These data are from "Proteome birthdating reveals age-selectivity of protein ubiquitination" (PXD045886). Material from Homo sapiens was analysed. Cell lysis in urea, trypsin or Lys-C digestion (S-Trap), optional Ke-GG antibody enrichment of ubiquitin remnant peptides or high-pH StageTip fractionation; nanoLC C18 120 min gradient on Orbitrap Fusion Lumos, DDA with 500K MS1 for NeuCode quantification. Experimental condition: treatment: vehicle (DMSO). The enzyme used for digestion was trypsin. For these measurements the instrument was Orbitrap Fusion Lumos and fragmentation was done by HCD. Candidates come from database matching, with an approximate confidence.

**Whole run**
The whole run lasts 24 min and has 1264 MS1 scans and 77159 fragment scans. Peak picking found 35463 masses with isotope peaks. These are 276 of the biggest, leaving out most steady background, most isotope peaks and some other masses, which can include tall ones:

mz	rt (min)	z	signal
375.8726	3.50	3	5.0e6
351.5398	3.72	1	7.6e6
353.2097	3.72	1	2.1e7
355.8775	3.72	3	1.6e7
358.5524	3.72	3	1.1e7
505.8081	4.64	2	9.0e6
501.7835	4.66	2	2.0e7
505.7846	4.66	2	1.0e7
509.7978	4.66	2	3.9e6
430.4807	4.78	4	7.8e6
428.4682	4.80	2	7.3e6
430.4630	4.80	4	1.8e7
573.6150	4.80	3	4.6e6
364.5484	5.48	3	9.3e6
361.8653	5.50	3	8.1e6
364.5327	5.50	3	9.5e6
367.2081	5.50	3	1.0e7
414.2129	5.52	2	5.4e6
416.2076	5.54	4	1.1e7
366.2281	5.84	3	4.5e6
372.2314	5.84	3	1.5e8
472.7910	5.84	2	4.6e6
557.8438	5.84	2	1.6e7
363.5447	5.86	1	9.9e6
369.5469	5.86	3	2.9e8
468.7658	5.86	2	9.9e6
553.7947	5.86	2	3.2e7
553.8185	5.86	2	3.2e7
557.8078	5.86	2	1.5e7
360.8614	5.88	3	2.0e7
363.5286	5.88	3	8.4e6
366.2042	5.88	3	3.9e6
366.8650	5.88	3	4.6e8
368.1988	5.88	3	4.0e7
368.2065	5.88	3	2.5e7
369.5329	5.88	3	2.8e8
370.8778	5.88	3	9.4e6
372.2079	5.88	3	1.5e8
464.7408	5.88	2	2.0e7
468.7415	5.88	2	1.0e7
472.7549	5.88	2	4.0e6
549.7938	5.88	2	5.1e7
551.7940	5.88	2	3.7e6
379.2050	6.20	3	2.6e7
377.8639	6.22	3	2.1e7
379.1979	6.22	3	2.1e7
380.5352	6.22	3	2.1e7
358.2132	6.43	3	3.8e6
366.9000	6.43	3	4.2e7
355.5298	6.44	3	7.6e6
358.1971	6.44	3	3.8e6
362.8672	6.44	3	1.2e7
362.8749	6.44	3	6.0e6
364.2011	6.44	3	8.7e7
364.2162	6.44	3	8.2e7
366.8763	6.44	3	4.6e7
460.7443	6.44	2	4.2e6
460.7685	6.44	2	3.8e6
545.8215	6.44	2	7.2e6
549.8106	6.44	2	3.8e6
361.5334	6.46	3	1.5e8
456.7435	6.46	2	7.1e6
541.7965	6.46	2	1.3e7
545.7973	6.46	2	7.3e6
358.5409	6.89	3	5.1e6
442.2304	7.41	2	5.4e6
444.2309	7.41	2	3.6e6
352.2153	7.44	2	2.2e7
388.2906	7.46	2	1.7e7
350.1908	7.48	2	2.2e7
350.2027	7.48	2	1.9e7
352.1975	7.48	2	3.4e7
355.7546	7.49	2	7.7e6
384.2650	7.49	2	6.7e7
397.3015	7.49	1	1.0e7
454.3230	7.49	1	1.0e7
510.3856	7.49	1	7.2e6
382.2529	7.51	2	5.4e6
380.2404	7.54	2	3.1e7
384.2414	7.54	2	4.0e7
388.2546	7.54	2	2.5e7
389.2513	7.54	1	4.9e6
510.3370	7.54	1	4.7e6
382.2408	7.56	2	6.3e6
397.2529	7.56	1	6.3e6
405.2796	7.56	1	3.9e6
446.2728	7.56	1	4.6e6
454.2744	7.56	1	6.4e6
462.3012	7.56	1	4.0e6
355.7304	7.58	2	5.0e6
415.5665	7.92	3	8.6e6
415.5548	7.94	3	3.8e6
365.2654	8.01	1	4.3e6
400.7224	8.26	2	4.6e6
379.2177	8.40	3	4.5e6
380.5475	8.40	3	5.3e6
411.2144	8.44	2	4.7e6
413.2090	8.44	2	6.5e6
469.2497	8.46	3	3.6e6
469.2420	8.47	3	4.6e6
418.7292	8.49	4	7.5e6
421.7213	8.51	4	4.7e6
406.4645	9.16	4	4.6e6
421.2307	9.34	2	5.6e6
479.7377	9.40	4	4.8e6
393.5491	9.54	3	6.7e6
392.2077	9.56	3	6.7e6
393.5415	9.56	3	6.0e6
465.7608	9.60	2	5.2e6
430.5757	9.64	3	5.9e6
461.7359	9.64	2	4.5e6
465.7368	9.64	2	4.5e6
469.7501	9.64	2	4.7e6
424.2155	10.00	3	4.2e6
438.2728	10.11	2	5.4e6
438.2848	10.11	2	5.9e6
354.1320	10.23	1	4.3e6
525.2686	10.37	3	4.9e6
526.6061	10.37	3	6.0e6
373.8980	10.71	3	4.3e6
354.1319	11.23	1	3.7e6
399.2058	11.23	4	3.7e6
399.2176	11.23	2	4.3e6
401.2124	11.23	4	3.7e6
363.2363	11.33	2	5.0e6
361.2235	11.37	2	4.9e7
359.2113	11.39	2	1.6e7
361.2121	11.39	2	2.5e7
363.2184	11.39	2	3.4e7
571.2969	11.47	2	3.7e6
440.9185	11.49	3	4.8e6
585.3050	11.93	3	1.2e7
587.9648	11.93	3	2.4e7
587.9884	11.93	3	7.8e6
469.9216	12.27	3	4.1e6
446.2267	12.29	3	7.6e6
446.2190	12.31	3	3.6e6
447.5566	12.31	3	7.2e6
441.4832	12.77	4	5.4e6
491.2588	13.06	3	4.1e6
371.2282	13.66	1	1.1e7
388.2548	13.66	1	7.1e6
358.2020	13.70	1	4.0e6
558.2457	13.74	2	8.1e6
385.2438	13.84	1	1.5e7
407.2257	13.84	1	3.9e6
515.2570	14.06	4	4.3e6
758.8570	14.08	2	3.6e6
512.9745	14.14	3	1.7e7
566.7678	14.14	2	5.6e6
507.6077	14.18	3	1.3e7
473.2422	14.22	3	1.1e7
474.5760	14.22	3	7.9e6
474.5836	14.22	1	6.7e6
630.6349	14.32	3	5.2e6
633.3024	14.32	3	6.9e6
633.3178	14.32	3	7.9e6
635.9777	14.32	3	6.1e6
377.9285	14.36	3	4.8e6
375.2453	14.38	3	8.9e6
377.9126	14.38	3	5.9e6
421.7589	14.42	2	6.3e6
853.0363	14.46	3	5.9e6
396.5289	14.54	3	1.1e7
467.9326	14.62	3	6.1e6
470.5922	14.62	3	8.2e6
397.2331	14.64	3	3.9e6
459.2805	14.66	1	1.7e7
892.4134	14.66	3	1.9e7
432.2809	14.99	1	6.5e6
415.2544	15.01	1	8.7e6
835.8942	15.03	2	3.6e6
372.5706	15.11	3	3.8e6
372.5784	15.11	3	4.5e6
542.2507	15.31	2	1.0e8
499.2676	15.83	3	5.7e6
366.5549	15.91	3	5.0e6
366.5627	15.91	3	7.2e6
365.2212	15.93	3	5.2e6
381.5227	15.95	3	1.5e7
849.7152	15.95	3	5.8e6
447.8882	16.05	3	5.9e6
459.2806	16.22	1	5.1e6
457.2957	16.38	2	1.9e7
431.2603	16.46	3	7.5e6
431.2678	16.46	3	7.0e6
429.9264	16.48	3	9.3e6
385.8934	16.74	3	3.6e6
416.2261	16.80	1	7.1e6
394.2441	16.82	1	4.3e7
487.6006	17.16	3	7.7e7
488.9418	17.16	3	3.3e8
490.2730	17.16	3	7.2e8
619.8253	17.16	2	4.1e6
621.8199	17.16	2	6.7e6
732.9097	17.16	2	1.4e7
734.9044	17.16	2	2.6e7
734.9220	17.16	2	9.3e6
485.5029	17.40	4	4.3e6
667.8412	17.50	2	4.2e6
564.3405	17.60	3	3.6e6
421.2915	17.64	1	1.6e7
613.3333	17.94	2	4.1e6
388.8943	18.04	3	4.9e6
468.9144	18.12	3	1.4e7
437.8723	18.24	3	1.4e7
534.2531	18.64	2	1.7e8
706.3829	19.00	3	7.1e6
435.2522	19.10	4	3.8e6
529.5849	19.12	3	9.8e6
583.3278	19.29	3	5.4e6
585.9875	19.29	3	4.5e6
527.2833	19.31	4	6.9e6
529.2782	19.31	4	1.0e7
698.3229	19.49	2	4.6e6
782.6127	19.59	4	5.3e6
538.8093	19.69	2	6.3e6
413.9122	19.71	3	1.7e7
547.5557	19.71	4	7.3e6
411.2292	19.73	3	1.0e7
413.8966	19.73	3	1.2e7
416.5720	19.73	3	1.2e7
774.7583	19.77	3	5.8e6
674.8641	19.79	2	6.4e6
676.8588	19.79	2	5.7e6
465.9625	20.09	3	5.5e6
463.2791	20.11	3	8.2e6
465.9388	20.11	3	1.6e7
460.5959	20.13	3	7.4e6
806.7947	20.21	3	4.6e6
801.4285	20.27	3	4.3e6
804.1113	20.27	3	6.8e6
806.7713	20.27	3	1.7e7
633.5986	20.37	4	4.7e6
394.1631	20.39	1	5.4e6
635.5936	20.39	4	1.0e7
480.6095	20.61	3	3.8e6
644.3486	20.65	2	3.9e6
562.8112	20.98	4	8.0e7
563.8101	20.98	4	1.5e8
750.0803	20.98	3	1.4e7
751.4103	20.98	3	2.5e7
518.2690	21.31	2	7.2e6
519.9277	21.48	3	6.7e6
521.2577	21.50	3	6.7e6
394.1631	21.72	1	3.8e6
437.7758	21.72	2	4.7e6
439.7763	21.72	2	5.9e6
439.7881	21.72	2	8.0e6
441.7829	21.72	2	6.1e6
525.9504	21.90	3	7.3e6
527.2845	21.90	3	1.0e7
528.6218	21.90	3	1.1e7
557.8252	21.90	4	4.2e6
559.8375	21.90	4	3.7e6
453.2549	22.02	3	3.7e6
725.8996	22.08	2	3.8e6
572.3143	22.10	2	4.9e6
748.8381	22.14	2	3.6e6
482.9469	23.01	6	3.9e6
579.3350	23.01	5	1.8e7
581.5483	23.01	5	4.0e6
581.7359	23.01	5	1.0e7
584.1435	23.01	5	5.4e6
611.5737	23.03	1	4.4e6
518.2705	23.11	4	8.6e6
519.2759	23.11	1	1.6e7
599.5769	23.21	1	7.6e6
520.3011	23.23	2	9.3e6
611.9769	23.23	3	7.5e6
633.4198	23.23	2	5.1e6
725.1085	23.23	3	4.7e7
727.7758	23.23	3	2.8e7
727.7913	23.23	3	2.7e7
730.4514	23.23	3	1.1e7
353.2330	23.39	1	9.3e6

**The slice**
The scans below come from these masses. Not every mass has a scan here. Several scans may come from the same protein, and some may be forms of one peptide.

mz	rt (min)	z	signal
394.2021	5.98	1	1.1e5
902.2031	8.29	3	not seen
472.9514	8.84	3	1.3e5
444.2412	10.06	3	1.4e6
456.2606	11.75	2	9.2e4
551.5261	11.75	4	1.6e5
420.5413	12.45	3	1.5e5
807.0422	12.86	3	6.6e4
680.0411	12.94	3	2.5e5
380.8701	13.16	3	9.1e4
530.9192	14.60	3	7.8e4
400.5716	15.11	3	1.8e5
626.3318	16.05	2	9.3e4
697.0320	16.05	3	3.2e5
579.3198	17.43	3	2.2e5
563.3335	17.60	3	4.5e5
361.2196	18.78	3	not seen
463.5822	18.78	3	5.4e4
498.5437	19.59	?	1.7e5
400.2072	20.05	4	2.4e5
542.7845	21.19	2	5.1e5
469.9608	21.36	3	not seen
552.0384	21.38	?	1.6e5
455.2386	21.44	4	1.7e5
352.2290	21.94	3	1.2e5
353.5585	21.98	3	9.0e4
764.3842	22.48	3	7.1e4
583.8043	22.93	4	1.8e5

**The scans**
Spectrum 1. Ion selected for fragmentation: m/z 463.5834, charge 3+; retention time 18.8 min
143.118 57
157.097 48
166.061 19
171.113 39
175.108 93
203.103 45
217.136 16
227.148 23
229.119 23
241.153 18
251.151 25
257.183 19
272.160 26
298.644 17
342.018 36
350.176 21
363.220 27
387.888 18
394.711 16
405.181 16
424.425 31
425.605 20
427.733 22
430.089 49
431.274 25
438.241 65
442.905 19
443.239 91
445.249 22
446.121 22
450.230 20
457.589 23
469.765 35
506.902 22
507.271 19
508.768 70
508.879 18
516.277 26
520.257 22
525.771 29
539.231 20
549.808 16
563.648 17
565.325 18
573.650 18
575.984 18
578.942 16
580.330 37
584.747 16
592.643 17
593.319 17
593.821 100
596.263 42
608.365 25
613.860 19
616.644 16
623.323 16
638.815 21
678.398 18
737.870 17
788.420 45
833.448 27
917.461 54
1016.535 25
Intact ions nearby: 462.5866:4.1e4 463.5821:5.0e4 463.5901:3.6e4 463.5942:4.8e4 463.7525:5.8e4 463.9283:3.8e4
Assignments: 788.420 [y6], 394.711 [y6++], 917.461 [y7], 1016.535 [y8], 508.768 [y8++], 593.821 [y10++], 203.103 [b2], 450.230 [y7-H2O++], 175.108 [a2], 272.160 [int(TGI)]
Candidate sequences:
- TTGIVETHFTFK[+8.0142]: 0.35
Source protein: Guanine nucleotide-binding protein G(i) subunit alpha-3 (GNAI3, P08754) (or a close relative), if the peptide is right

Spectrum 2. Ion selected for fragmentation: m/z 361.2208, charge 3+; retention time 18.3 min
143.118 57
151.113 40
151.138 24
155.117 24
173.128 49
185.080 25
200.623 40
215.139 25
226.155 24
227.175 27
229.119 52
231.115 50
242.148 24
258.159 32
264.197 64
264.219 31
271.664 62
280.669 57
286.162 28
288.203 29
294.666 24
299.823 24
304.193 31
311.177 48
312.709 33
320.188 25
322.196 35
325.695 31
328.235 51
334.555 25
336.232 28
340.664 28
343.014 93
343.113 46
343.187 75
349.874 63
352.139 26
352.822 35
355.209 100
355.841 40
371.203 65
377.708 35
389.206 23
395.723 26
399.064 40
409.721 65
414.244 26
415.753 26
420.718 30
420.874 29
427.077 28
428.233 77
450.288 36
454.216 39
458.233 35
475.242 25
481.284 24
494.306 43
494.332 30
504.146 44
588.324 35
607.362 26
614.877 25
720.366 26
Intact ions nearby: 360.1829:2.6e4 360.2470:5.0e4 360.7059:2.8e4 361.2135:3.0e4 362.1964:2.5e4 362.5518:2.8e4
Assignments: none made
Candidate sequences: not identified

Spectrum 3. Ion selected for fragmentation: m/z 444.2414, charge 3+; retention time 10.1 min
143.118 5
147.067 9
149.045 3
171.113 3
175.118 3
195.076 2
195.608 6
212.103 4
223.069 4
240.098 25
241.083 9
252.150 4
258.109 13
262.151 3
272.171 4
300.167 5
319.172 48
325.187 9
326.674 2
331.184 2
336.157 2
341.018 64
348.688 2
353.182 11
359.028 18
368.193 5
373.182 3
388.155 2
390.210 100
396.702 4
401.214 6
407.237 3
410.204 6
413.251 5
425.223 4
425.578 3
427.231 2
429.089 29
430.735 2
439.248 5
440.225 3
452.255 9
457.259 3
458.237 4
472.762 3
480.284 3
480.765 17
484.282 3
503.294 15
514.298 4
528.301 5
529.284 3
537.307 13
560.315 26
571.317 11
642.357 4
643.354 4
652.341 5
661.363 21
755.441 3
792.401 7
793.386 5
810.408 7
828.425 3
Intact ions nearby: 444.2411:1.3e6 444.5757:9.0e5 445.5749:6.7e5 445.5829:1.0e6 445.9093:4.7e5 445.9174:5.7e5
Assignments: 175.118 [y1], 262.151 [y2], 319.172 [y3], 390.210 [y4], 195.608 [y4++], 503.294 [y5], 252.150 [y5++], 560.315 [y6], 661.363 [y7], 331.184 [y7++], 452.255 [y8++], 480.765 [y9++], 537.307 [y10++], 258.109 [b2], 828.425 [b7], 373.182 [y4-NH3], 643.354 [y7-H2O], 528.301 [y10-H2O++], 240.098 [b2-H2O], 241.083 [b2-NH3], 353.182 [b3-H2O], 410.204 [b4-H2O], 652.341 [b5-H2O], 326.674 [b5-H2O++], 810.408 [b7-H2O], 143.118 [int(LG-CO)], 171.113 [int(LG)], 272.171 [int(GK[+114.0429]-CO)], 300.167 [int(GK[+114.0429])], 401.214 [int(GK[+114.0429]T)], 413.251 [int(LGK[+114.0429])], 458.237 [int(GK[+114.0429]TG)], 514.298 [int(LGK[+114.0429]T)]
Candidate sequences:
- EQLGK[+114.0429]TGIAGSR: 0.99
Source protein: Beta-1-syntrophin (SNTB1, Q13884)

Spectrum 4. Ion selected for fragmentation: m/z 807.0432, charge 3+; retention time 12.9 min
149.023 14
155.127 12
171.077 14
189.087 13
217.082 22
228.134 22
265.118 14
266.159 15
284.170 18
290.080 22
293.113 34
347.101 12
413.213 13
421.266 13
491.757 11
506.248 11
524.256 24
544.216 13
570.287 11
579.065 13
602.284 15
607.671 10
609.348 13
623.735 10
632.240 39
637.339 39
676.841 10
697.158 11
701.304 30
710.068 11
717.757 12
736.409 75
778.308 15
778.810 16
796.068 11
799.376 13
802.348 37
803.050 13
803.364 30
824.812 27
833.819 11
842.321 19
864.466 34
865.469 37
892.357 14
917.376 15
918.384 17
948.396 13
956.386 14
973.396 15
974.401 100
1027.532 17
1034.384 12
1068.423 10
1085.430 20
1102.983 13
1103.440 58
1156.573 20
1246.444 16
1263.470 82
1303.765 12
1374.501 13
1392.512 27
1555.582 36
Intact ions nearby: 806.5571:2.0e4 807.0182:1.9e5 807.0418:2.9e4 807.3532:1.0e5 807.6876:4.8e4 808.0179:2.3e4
Assignments: none made
Candidate sequences: unknown

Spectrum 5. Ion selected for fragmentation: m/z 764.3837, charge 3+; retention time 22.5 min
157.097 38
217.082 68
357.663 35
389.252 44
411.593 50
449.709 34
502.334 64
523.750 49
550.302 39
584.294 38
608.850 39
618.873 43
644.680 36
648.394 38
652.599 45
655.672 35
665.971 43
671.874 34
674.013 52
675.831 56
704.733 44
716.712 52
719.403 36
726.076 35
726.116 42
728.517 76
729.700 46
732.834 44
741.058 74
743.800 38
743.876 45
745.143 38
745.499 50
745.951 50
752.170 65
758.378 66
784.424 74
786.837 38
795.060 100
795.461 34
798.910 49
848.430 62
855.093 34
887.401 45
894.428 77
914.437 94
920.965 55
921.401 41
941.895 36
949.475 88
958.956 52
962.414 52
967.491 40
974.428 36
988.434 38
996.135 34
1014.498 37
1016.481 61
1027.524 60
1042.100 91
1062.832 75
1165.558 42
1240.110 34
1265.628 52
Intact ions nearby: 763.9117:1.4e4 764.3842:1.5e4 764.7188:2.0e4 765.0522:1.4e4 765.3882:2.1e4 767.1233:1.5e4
Assignments: 389.252 [y3], 502.334 [y4], 848.430 [y7], 949.475 [y8], 1165.558 [y10], 914.437 [b8], 1027.524 [b9], 523.750 [y9-H2O++], 920.965 [y16-NH3++], 758.378 [prec-H2O+++]
Candidate sequences:
- SAQFEHTLLVTDTGC[+57.0215]EILTR: 0.90
Source protein: Methionine aminopeptidase 1 (METAP1, P53582)

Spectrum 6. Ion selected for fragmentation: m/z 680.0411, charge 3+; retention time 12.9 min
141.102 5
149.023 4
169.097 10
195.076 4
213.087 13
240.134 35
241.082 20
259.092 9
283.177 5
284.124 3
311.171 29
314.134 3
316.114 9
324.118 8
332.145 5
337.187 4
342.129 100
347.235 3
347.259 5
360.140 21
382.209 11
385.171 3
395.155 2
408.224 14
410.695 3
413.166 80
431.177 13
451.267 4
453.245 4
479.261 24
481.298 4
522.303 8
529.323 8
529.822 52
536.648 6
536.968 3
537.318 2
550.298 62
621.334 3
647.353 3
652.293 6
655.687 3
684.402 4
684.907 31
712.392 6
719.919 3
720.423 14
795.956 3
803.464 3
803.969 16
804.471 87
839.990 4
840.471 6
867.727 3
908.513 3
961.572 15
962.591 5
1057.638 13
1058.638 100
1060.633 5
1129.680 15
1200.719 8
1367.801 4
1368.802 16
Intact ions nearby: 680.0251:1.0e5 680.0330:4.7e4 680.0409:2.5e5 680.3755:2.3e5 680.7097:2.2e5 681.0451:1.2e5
Assignments: none made
Candidate sequences: unassigned

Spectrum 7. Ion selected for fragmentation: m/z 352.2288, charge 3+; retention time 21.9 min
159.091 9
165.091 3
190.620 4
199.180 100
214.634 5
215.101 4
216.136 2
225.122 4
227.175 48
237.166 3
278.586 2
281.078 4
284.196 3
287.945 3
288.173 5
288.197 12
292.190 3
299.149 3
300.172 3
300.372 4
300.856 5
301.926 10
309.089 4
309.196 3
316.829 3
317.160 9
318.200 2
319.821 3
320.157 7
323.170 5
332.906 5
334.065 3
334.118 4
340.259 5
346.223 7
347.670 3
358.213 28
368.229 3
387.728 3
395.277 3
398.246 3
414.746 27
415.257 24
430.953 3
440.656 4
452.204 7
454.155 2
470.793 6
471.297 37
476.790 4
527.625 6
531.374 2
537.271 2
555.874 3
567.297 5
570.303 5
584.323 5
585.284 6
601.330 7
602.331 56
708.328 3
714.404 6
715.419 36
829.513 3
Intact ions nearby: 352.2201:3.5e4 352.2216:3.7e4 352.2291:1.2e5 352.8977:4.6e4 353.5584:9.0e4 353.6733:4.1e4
Assignments: 288.197 [y2], 602.331 [y4], 715.419 [y5], 358.213 [y5++], 471.297 [y7++], 227.175 [b2], 340.259 [b3], 398.246 [y3-H2O], 584.323 [y4-H2O], 199.180 [a2], 346.223 [prec-H2O+++], 300.172 [int(IW)], 452.204 [int(WQH)], 159.091 [immonium W]
Candidate sequences:
- LLLIWQHK[+4.0251]: 0.98
Source protein: E3 ubiquitin-protein ligase UBR4 (UBR4, Q5T4S7)

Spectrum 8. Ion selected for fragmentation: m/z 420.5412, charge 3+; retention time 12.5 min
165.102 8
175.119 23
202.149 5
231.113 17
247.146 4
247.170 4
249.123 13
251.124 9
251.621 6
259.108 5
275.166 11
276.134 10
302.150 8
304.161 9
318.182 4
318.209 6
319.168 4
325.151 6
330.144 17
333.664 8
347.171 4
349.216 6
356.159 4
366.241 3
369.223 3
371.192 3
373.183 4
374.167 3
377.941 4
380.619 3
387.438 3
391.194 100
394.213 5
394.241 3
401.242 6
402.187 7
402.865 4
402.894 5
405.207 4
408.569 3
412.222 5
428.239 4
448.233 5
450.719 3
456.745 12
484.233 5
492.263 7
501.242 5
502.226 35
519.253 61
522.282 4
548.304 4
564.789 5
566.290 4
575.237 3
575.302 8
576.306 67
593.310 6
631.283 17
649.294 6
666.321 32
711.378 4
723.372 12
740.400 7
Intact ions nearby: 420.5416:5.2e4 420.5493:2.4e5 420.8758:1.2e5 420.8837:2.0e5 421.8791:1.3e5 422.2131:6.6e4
Assignments: none made
Candidate sequences: not identified

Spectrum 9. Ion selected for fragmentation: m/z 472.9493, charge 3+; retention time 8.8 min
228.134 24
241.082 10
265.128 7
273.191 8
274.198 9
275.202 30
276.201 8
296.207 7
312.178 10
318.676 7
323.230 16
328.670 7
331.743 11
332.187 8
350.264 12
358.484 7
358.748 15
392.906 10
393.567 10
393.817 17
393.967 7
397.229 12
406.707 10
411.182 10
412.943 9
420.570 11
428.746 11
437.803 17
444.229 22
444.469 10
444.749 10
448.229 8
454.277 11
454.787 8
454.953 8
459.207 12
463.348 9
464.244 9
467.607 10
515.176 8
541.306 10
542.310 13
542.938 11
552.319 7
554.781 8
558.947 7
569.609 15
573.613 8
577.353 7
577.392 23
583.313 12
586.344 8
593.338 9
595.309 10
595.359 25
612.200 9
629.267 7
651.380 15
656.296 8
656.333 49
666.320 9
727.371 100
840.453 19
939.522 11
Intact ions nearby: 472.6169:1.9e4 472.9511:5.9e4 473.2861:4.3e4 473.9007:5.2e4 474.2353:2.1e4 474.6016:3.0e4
Assignments: none made
Candidate sequences: no reliable match

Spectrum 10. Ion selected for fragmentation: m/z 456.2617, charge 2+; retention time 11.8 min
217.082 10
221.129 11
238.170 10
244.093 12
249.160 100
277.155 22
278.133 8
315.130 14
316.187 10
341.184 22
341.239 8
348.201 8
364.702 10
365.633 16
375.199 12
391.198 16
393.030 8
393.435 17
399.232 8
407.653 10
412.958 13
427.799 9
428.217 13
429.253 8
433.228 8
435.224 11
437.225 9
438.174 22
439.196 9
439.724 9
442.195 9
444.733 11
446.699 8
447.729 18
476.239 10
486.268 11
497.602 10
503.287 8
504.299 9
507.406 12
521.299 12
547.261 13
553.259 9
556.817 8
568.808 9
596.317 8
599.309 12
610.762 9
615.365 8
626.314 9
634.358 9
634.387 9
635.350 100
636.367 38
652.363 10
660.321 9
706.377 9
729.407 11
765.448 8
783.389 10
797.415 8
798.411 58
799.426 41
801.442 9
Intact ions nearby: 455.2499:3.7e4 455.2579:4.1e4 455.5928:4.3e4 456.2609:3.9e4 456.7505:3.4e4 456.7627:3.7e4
Assignments: 635.350 [y5], 798.411 [y6], 277.155 [b2], 391.198 [b3], 504.299 [y4-NH3], 249.160 [a2], 315.130 [int(NEA)]
Candidate sequences:
- LYNEAR[+10.0083]K[+8.0142]: 0.50
Source protein: Eosinophil peroxidase (EPX, P11678), if the peptide is right

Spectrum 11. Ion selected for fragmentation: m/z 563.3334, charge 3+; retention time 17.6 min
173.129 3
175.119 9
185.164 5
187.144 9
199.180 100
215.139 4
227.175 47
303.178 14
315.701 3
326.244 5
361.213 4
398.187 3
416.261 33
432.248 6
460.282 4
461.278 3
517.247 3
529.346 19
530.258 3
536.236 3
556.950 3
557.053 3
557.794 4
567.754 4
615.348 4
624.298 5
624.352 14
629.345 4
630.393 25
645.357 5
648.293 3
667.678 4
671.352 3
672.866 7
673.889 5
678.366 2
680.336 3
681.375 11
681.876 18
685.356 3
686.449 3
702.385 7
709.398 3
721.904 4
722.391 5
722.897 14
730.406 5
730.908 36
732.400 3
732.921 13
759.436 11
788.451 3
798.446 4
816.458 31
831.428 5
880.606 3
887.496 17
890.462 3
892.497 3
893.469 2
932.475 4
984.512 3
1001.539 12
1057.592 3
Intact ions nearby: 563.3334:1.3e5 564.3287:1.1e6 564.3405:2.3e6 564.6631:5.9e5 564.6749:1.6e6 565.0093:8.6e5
Assignments: none made
Candidate sequences: none found

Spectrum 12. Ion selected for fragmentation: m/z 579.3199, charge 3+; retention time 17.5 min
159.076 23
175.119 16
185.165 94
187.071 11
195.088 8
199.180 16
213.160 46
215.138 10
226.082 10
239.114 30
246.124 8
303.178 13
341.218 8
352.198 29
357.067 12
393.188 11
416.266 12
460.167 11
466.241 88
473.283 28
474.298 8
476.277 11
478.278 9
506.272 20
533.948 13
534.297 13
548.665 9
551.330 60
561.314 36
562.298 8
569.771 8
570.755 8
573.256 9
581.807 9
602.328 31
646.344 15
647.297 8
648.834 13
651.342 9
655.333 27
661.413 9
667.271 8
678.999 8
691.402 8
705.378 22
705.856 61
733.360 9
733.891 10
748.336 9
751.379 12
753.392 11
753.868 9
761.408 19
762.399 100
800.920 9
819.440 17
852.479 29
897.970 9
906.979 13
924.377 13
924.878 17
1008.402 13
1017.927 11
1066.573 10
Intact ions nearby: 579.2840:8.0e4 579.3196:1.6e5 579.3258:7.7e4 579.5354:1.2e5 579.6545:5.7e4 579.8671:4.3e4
Assignments: none made
Candidate sequences: not identified

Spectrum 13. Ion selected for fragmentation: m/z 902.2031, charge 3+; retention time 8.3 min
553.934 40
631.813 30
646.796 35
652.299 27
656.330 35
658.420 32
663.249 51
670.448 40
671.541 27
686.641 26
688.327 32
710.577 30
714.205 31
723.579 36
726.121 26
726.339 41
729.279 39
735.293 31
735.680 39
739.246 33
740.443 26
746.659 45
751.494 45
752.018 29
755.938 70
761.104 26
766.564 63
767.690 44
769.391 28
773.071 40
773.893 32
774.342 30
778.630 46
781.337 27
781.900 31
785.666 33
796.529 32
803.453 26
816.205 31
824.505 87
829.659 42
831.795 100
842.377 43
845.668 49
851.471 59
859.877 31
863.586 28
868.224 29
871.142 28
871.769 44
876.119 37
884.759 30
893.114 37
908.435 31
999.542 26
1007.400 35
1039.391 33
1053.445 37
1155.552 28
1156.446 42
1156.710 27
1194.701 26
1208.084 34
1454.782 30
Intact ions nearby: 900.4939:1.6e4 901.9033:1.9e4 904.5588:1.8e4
Assignments: 824.505 [y14++], 851.471 [b14++]
Candidate sequences:
- YTIIIPENLK[+8.0142]PQM[+15.9949]K[+8.0142]VQVK[+8.0142]LDTGK[+8.0142]: 0.25
- QALLLGLTQLVEAARGLGQLGEAVKR: 0.15
Another sequence also explains some of the peaks.
Source protein: Cytoplasmic aconitate hydratase (ACO1, P21399), if the peptide is right

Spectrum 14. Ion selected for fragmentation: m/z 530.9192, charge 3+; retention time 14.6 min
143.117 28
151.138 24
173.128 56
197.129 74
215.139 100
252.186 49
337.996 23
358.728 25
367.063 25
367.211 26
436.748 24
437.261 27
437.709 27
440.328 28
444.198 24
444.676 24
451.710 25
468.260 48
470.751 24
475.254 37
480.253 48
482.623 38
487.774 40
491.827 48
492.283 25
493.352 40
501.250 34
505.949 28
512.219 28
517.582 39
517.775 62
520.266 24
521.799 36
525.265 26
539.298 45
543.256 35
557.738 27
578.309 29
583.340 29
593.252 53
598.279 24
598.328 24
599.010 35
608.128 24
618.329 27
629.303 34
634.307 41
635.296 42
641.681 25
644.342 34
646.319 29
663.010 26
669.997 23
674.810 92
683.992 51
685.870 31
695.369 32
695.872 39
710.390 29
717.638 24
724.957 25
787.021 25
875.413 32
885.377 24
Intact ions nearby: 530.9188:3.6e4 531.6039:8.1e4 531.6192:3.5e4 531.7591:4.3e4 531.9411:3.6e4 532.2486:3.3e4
Assignments: 151.138 [y1], 252.186 [y2], 367.211 [y3], 468.260 [y4], 539.298 [y5], 674.810 [y11++], 437.709 [b7-H2O++], 215.139 [a2]
Candidate sequences:
- EIYTHFTC[+57.0215]ATDTK[+4.0251]: 0.99
Source protein: Guanine nucleotide-binding protein G(i) subunit alpha-3 (GNAI3, P08754) (or a close relative)

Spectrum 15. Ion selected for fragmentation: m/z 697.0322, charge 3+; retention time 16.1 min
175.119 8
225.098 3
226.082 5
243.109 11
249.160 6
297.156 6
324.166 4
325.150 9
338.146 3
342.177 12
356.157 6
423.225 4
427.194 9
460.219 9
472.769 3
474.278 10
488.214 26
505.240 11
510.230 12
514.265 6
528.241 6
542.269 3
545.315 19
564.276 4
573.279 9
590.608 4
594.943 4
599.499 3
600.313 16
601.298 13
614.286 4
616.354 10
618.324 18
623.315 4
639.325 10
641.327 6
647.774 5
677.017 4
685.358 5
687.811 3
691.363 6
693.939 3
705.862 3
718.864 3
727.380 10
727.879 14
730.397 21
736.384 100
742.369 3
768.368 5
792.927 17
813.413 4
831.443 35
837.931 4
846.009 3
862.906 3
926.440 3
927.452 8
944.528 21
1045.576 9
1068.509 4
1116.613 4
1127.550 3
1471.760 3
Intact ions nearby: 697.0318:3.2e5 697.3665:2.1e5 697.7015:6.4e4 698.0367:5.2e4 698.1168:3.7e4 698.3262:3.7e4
Assignments: 175.119 [y1], 474.278 [y3], 545.315 [y4], 616.354 [y5], 730.397 [y6], 831.443 [y7], 944.528 [y8], 472.769 [y8++], 1045.576 [y9], 1116.613 [y10], 1471.760 [y14], 736.384 [y14++], 792.927 [y15++], 243.109 [b2], 342.177 [b3], 505.240 [b4], 618.324 [b5], 727.380 [y14-H2O++], 225.098 [b2-H2O], 226.082 [b2-NH3], 324.166 [b3-H2O], 325.150 [b3-NH3], 488.214 [b4-NH3], 600.313 [b5-H2O], 601.298 [b5-NH3], 1127.550 [b11-H2O], 356.157 [int(PGSN)], 427.194 [int(PGSNA)], 528.241 [int(PGSNAT)], 727.879 [y14-H2O++ iso1]
Candidate sequences:
- QNVYIPGSNATLTNAAGK[+114.0429]R: 0.99
Source protein: Protocadherin gamma-A6 (PCDHGA6, Q9Y5G7) (or a close relative)

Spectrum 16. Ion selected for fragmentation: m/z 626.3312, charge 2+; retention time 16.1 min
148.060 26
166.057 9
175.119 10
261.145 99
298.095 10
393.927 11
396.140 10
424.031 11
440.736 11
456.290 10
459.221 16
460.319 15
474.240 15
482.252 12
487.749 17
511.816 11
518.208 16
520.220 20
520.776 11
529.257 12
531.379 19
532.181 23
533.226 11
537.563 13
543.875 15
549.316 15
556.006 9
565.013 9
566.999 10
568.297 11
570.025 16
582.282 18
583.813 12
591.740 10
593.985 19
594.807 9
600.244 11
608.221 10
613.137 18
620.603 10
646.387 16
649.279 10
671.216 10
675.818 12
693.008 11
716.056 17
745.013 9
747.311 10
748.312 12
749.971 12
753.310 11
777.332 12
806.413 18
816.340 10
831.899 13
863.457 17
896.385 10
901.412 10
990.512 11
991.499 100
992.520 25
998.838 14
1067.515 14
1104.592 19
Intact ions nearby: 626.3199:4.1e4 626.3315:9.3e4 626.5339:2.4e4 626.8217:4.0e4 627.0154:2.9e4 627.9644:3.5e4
Assignments: 148.060 [y1], 261.145 [y2], 531.379 [b5], 863.457 [b8], 1104.592 [b10], 487.749 [b9-NH3++]
Candidate sequences:
- K[+4.0251]ITIADC[+57.0215]GQLE: 0.50
Source protein: Peptidyl-prolyl cis-trans isomerase A (PPIA, P62937), if the peptide is right

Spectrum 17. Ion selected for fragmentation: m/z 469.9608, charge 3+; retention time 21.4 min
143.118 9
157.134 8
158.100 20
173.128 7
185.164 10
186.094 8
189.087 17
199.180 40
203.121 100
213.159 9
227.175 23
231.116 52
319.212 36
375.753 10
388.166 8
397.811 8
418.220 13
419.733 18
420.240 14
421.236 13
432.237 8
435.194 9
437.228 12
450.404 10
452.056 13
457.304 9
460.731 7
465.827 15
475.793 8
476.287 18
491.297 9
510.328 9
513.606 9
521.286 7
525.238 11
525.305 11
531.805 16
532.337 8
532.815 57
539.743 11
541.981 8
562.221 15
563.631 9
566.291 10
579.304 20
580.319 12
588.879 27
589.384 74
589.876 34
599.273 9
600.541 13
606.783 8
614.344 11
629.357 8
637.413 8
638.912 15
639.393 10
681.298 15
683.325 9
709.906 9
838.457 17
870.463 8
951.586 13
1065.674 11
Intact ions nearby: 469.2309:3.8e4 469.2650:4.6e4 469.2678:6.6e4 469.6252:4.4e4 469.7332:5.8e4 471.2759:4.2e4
Assignments: none made
Candidate sequences: unidentified

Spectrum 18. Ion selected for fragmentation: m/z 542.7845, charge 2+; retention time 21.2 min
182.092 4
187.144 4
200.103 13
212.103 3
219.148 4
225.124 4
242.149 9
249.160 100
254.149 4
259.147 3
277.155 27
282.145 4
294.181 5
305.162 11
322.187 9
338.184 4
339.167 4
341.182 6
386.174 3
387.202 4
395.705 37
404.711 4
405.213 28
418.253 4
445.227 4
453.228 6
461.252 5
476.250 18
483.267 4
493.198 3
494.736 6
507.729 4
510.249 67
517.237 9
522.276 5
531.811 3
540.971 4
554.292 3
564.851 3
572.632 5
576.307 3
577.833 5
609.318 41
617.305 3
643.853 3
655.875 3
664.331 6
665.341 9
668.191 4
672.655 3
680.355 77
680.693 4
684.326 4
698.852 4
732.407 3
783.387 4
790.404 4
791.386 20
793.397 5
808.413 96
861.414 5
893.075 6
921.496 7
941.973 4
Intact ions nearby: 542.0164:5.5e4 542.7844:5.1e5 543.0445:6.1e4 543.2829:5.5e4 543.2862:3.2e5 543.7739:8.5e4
Assignments: 322.187 [y2], 453.228 [y3], 510.249 [y4], 609.318 [y5], 305.162 [y5++], 680.355 [y6], 808.413 [y7], 404.711 [y7++], 921.496 [y8], 461.252 [y8++], 277.155 [b2], 405.213 [b3], 476.250 [b4], 791.386 [y7-NH3], 259.147 [b2-H2O], 387.202 [b3-H2O], 249.160 [a2], 200.103 [int(QA)], 242.149 [int(LQ)]
Candidate sequences:
- YLQAVGMFR: 0.99
Source protein: Cytoplasmic aconitate hydratase (ACO1, P21399)

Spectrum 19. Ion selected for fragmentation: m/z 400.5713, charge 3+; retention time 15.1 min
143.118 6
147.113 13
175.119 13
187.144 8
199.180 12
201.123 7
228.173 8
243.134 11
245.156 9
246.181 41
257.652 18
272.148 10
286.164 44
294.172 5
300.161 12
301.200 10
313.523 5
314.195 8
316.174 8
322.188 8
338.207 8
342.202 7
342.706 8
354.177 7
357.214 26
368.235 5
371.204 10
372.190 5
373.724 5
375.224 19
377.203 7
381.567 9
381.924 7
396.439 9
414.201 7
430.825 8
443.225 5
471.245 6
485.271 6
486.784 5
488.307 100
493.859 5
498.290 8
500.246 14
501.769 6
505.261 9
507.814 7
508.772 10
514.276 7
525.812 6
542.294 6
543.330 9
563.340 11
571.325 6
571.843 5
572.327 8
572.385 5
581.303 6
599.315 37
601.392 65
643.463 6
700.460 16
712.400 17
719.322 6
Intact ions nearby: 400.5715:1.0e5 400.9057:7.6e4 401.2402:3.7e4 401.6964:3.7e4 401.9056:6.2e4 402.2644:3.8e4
Assignments: 147.113 [y1], 246.181 [y2], 375.224 [y3], 488.307 [y4], 601.392 [y5], 301.200 [y5++], 700.460 [y6], 371.204 [b3], 500.246 [b4], 599.315 [b5], 300.161 [b5++], 712.400 [b6], 357.214 [y3-H2O], 354.177 [b3-NH3], 581.303 [b5-H2O], 243.134 [int(LE)], 342.202 [int(EVL)], 372.190 [int(K[+114.0429]E)]
Candidate sequences:
- AGK[+114.0429]EVLLEVK: 0.99
Source protein: Beta-1-syntrophin (SNTB1, Q13884) (or a close relative)

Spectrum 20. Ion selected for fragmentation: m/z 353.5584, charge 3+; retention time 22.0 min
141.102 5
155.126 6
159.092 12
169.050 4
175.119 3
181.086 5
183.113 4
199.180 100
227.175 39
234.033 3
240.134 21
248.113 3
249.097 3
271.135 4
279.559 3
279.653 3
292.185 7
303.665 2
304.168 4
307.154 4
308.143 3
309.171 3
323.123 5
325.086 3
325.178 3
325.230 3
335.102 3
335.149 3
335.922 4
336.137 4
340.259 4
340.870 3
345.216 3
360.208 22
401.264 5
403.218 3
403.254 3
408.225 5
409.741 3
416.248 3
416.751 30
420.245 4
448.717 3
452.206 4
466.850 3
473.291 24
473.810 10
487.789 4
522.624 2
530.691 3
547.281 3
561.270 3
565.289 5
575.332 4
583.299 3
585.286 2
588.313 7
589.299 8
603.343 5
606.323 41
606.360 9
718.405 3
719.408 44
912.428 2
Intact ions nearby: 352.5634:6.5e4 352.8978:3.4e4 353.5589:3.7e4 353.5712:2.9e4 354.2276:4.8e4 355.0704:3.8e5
Compared with scan 7, the neutral mass is about 3.99 Da heavier. Recurring here: scan 7's b2 and b3. Moved by the same mass, divided by the ion's charge: scan 7's y2 to 292.185, y4 to 606.323, y5 to 719.408, y5++ to 360.208, y7++ to 473.291.
Assignments: 155.126 [y1], 292.185 [y2], 420.245 [y3], 606.323 [y4], 303.665 [y4++], 719.408 [y5], 360.208 [y5++], 416.751 [y6++], 473.291 [y7++], 227.175 [b2], 340.259 [b3], 403.218 [y3-NH3], 588.313 [y4-H2O], 589.299 [y4-NH3], 199.180 [a2], 452.206 [int(WQH)], 565.289 [int(IWQH)], 159.092 [immonium W]
Candidate sequences:
- LLLIWQHK[+8.0142]: 0.99
Source protein: E3 ubiquitin-protein ligase UBR4 (UBR4, Q5T4S7)

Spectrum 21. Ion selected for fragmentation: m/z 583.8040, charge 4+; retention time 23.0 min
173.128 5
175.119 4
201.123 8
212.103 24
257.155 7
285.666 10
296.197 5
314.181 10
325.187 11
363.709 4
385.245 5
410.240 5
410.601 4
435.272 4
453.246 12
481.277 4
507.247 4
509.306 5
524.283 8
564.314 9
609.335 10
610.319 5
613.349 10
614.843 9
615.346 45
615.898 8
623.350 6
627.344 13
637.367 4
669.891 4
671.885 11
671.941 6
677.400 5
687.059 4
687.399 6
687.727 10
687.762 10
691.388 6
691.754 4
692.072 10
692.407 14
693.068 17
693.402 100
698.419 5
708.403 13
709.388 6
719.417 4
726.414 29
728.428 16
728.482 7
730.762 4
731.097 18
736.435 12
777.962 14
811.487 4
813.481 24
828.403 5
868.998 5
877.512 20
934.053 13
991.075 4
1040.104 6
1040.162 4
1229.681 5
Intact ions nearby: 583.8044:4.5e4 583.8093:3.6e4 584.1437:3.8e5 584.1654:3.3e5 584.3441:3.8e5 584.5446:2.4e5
Assignments: 627.344 [b7], 609.335 [b7-H2O], 610.319 [b7-NH3]
Candidate sequences:
- LLQASGGGLASMPGSHFVGVEGVR[+6.0201]: 0.30
Source protein: Protocadherin gamma-A6 (PCDHGA6, Q9Y5G7), if the peptide is right

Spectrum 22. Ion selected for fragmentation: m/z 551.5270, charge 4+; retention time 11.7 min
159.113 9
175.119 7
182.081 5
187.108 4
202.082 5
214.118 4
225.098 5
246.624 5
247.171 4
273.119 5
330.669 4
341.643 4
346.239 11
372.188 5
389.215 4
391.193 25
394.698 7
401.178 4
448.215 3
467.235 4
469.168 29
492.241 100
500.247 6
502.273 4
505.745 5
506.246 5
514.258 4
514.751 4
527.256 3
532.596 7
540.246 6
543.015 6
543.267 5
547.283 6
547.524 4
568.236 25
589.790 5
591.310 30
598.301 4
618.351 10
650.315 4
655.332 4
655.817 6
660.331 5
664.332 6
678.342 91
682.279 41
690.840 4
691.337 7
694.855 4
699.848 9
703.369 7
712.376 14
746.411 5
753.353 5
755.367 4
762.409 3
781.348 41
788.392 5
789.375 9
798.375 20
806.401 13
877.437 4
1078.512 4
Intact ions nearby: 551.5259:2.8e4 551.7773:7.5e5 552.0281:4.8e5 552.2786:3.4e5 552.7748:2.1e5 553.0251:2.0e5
Assignments: none made
Candidate sequences: no peptide assigned

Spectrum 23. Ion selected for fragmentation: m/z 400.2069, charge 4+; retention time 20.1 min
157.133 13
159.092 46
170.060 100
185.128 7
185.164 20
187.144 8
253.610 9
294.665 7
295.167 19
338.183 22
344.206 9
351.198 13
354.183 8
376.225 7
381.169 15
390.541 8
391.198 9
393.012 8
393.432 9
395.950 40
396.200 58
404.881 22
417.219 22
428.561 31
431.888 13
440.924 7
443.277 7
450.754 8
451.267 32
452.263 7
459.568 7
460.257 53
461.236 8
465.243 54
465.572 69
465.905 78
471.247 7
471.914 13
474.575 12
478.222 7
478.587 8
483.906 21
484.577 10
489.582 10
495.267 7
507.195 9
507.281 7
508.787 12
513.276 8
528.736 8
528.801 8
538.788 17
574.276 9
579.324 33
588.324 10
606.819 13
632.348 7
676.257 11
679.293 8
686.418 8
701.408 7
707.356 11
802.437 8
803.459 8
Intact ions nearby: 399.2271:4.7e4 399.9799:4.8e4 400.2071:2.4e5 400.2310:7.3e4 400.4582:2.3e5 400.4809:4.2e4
Assignments: 338.183 [y2], 451.267 [y3], 588.324 [y4], 294.665 [y4++], 701.408 [y5], 606.819 [y9++], 404.881 [y9+++], 428.561 [y10+++], 471.247 [y11+++], 574.276 [b9++], 253.610 [b4-NH3++], 395.950 [prec-NH3++++], 159.092 [immonium W], 396.200 [prec-NH3++++ iso1]
Candidate sequences:
- WQAHC[+57.0215]LTLHIYR: 0.99
Source protein: E3 ubiquitin-protein ligase UBR4 (UBR4, Q5T4S7)

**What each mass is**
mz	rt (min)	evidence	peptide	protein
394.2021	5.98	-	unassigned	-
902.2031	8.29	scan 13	YTIIIPENLK[+8.0142]PQM[+15.9949]K[+8.0142]VQVK[+8.0142]LDTGK[+8.0142] (only a guess)	ACO1, if the peptide is right
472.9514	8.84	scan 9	unassigned	-
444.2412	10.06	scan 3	EQLGK[+114.0429]TGIAGSR	SNTB1
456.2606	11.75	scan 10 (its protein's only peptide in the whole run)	LYNEAR[+10.0083]K[+8.0142] (uncertain)	EPX, if the peptide is right (rests on one peptide)
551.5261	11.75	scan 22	unassigned	-
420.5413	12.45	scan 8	unassigned	-
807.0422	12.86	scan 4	unassigned	-
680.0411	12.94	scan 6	unassigned	-
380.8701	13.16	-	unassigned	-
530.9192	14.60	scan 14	EIYTHFTC[+57.0215]ATDTK[+4.0251]	GNAI3 (or a close relative)
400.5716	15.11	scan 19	AGK[+114.0429]EVLLEVK	SNTB1 (or a close relative)
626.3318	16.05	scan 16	K[+4.0251]ITIADC[+57.0215]GQLE (only a guess)	PPIA, if the peptide is right
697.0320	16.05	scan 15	QNVYIPGSNATLTNAAGK[+114.0429]R	PCDHGA6 (or a close relative)
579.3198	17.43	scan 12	unassigned	-
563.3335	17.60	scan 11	unassigned	-
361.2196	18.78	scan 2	unassigned	-
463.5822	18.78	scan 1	TTGIVETHFTFK[+8.0142] (only a guess)	GNAI3 (or a close relative), if the peptide is right
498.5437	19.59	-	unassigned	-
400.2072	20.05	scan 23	WQAHC[+57.0215]LTLHIYR	UBR4
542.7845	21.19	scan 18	YLQAVGMFR	ACO1
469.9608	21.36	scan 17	unassigned	-
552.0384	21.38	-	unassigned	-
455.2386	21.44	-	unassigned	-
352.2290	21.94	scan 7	LLLIWQHK[+4.0251]	UBR4
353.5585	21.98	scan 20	LLLIWQHK[+8.0142]	UBR4
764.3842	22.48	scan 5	SAQFEHTLLVTDTGC[+57.0215]EILTR	METAP1
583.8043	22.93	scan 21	LLQASGGGLASMPGSHFVGVEGVR[+6.0201] (only a guess)	PCDHGA6, if the peptide is right

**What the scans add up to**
- Scans 3 and 19: 2 peptides of Beta-1-syntrophin (SNTB1, Q13884). These scans cover residues 183-192 and 310-321 of its 538 residues. 1 of the peptides could also come from a close relative.
- Scans 7, 20 and 23: 2 peptides of E3 ubiquitin-protein ligase UBR4 (UBR4, Q5T4S7). These scans cover residues 760-767 and 3426-3437 of its 5183 residues.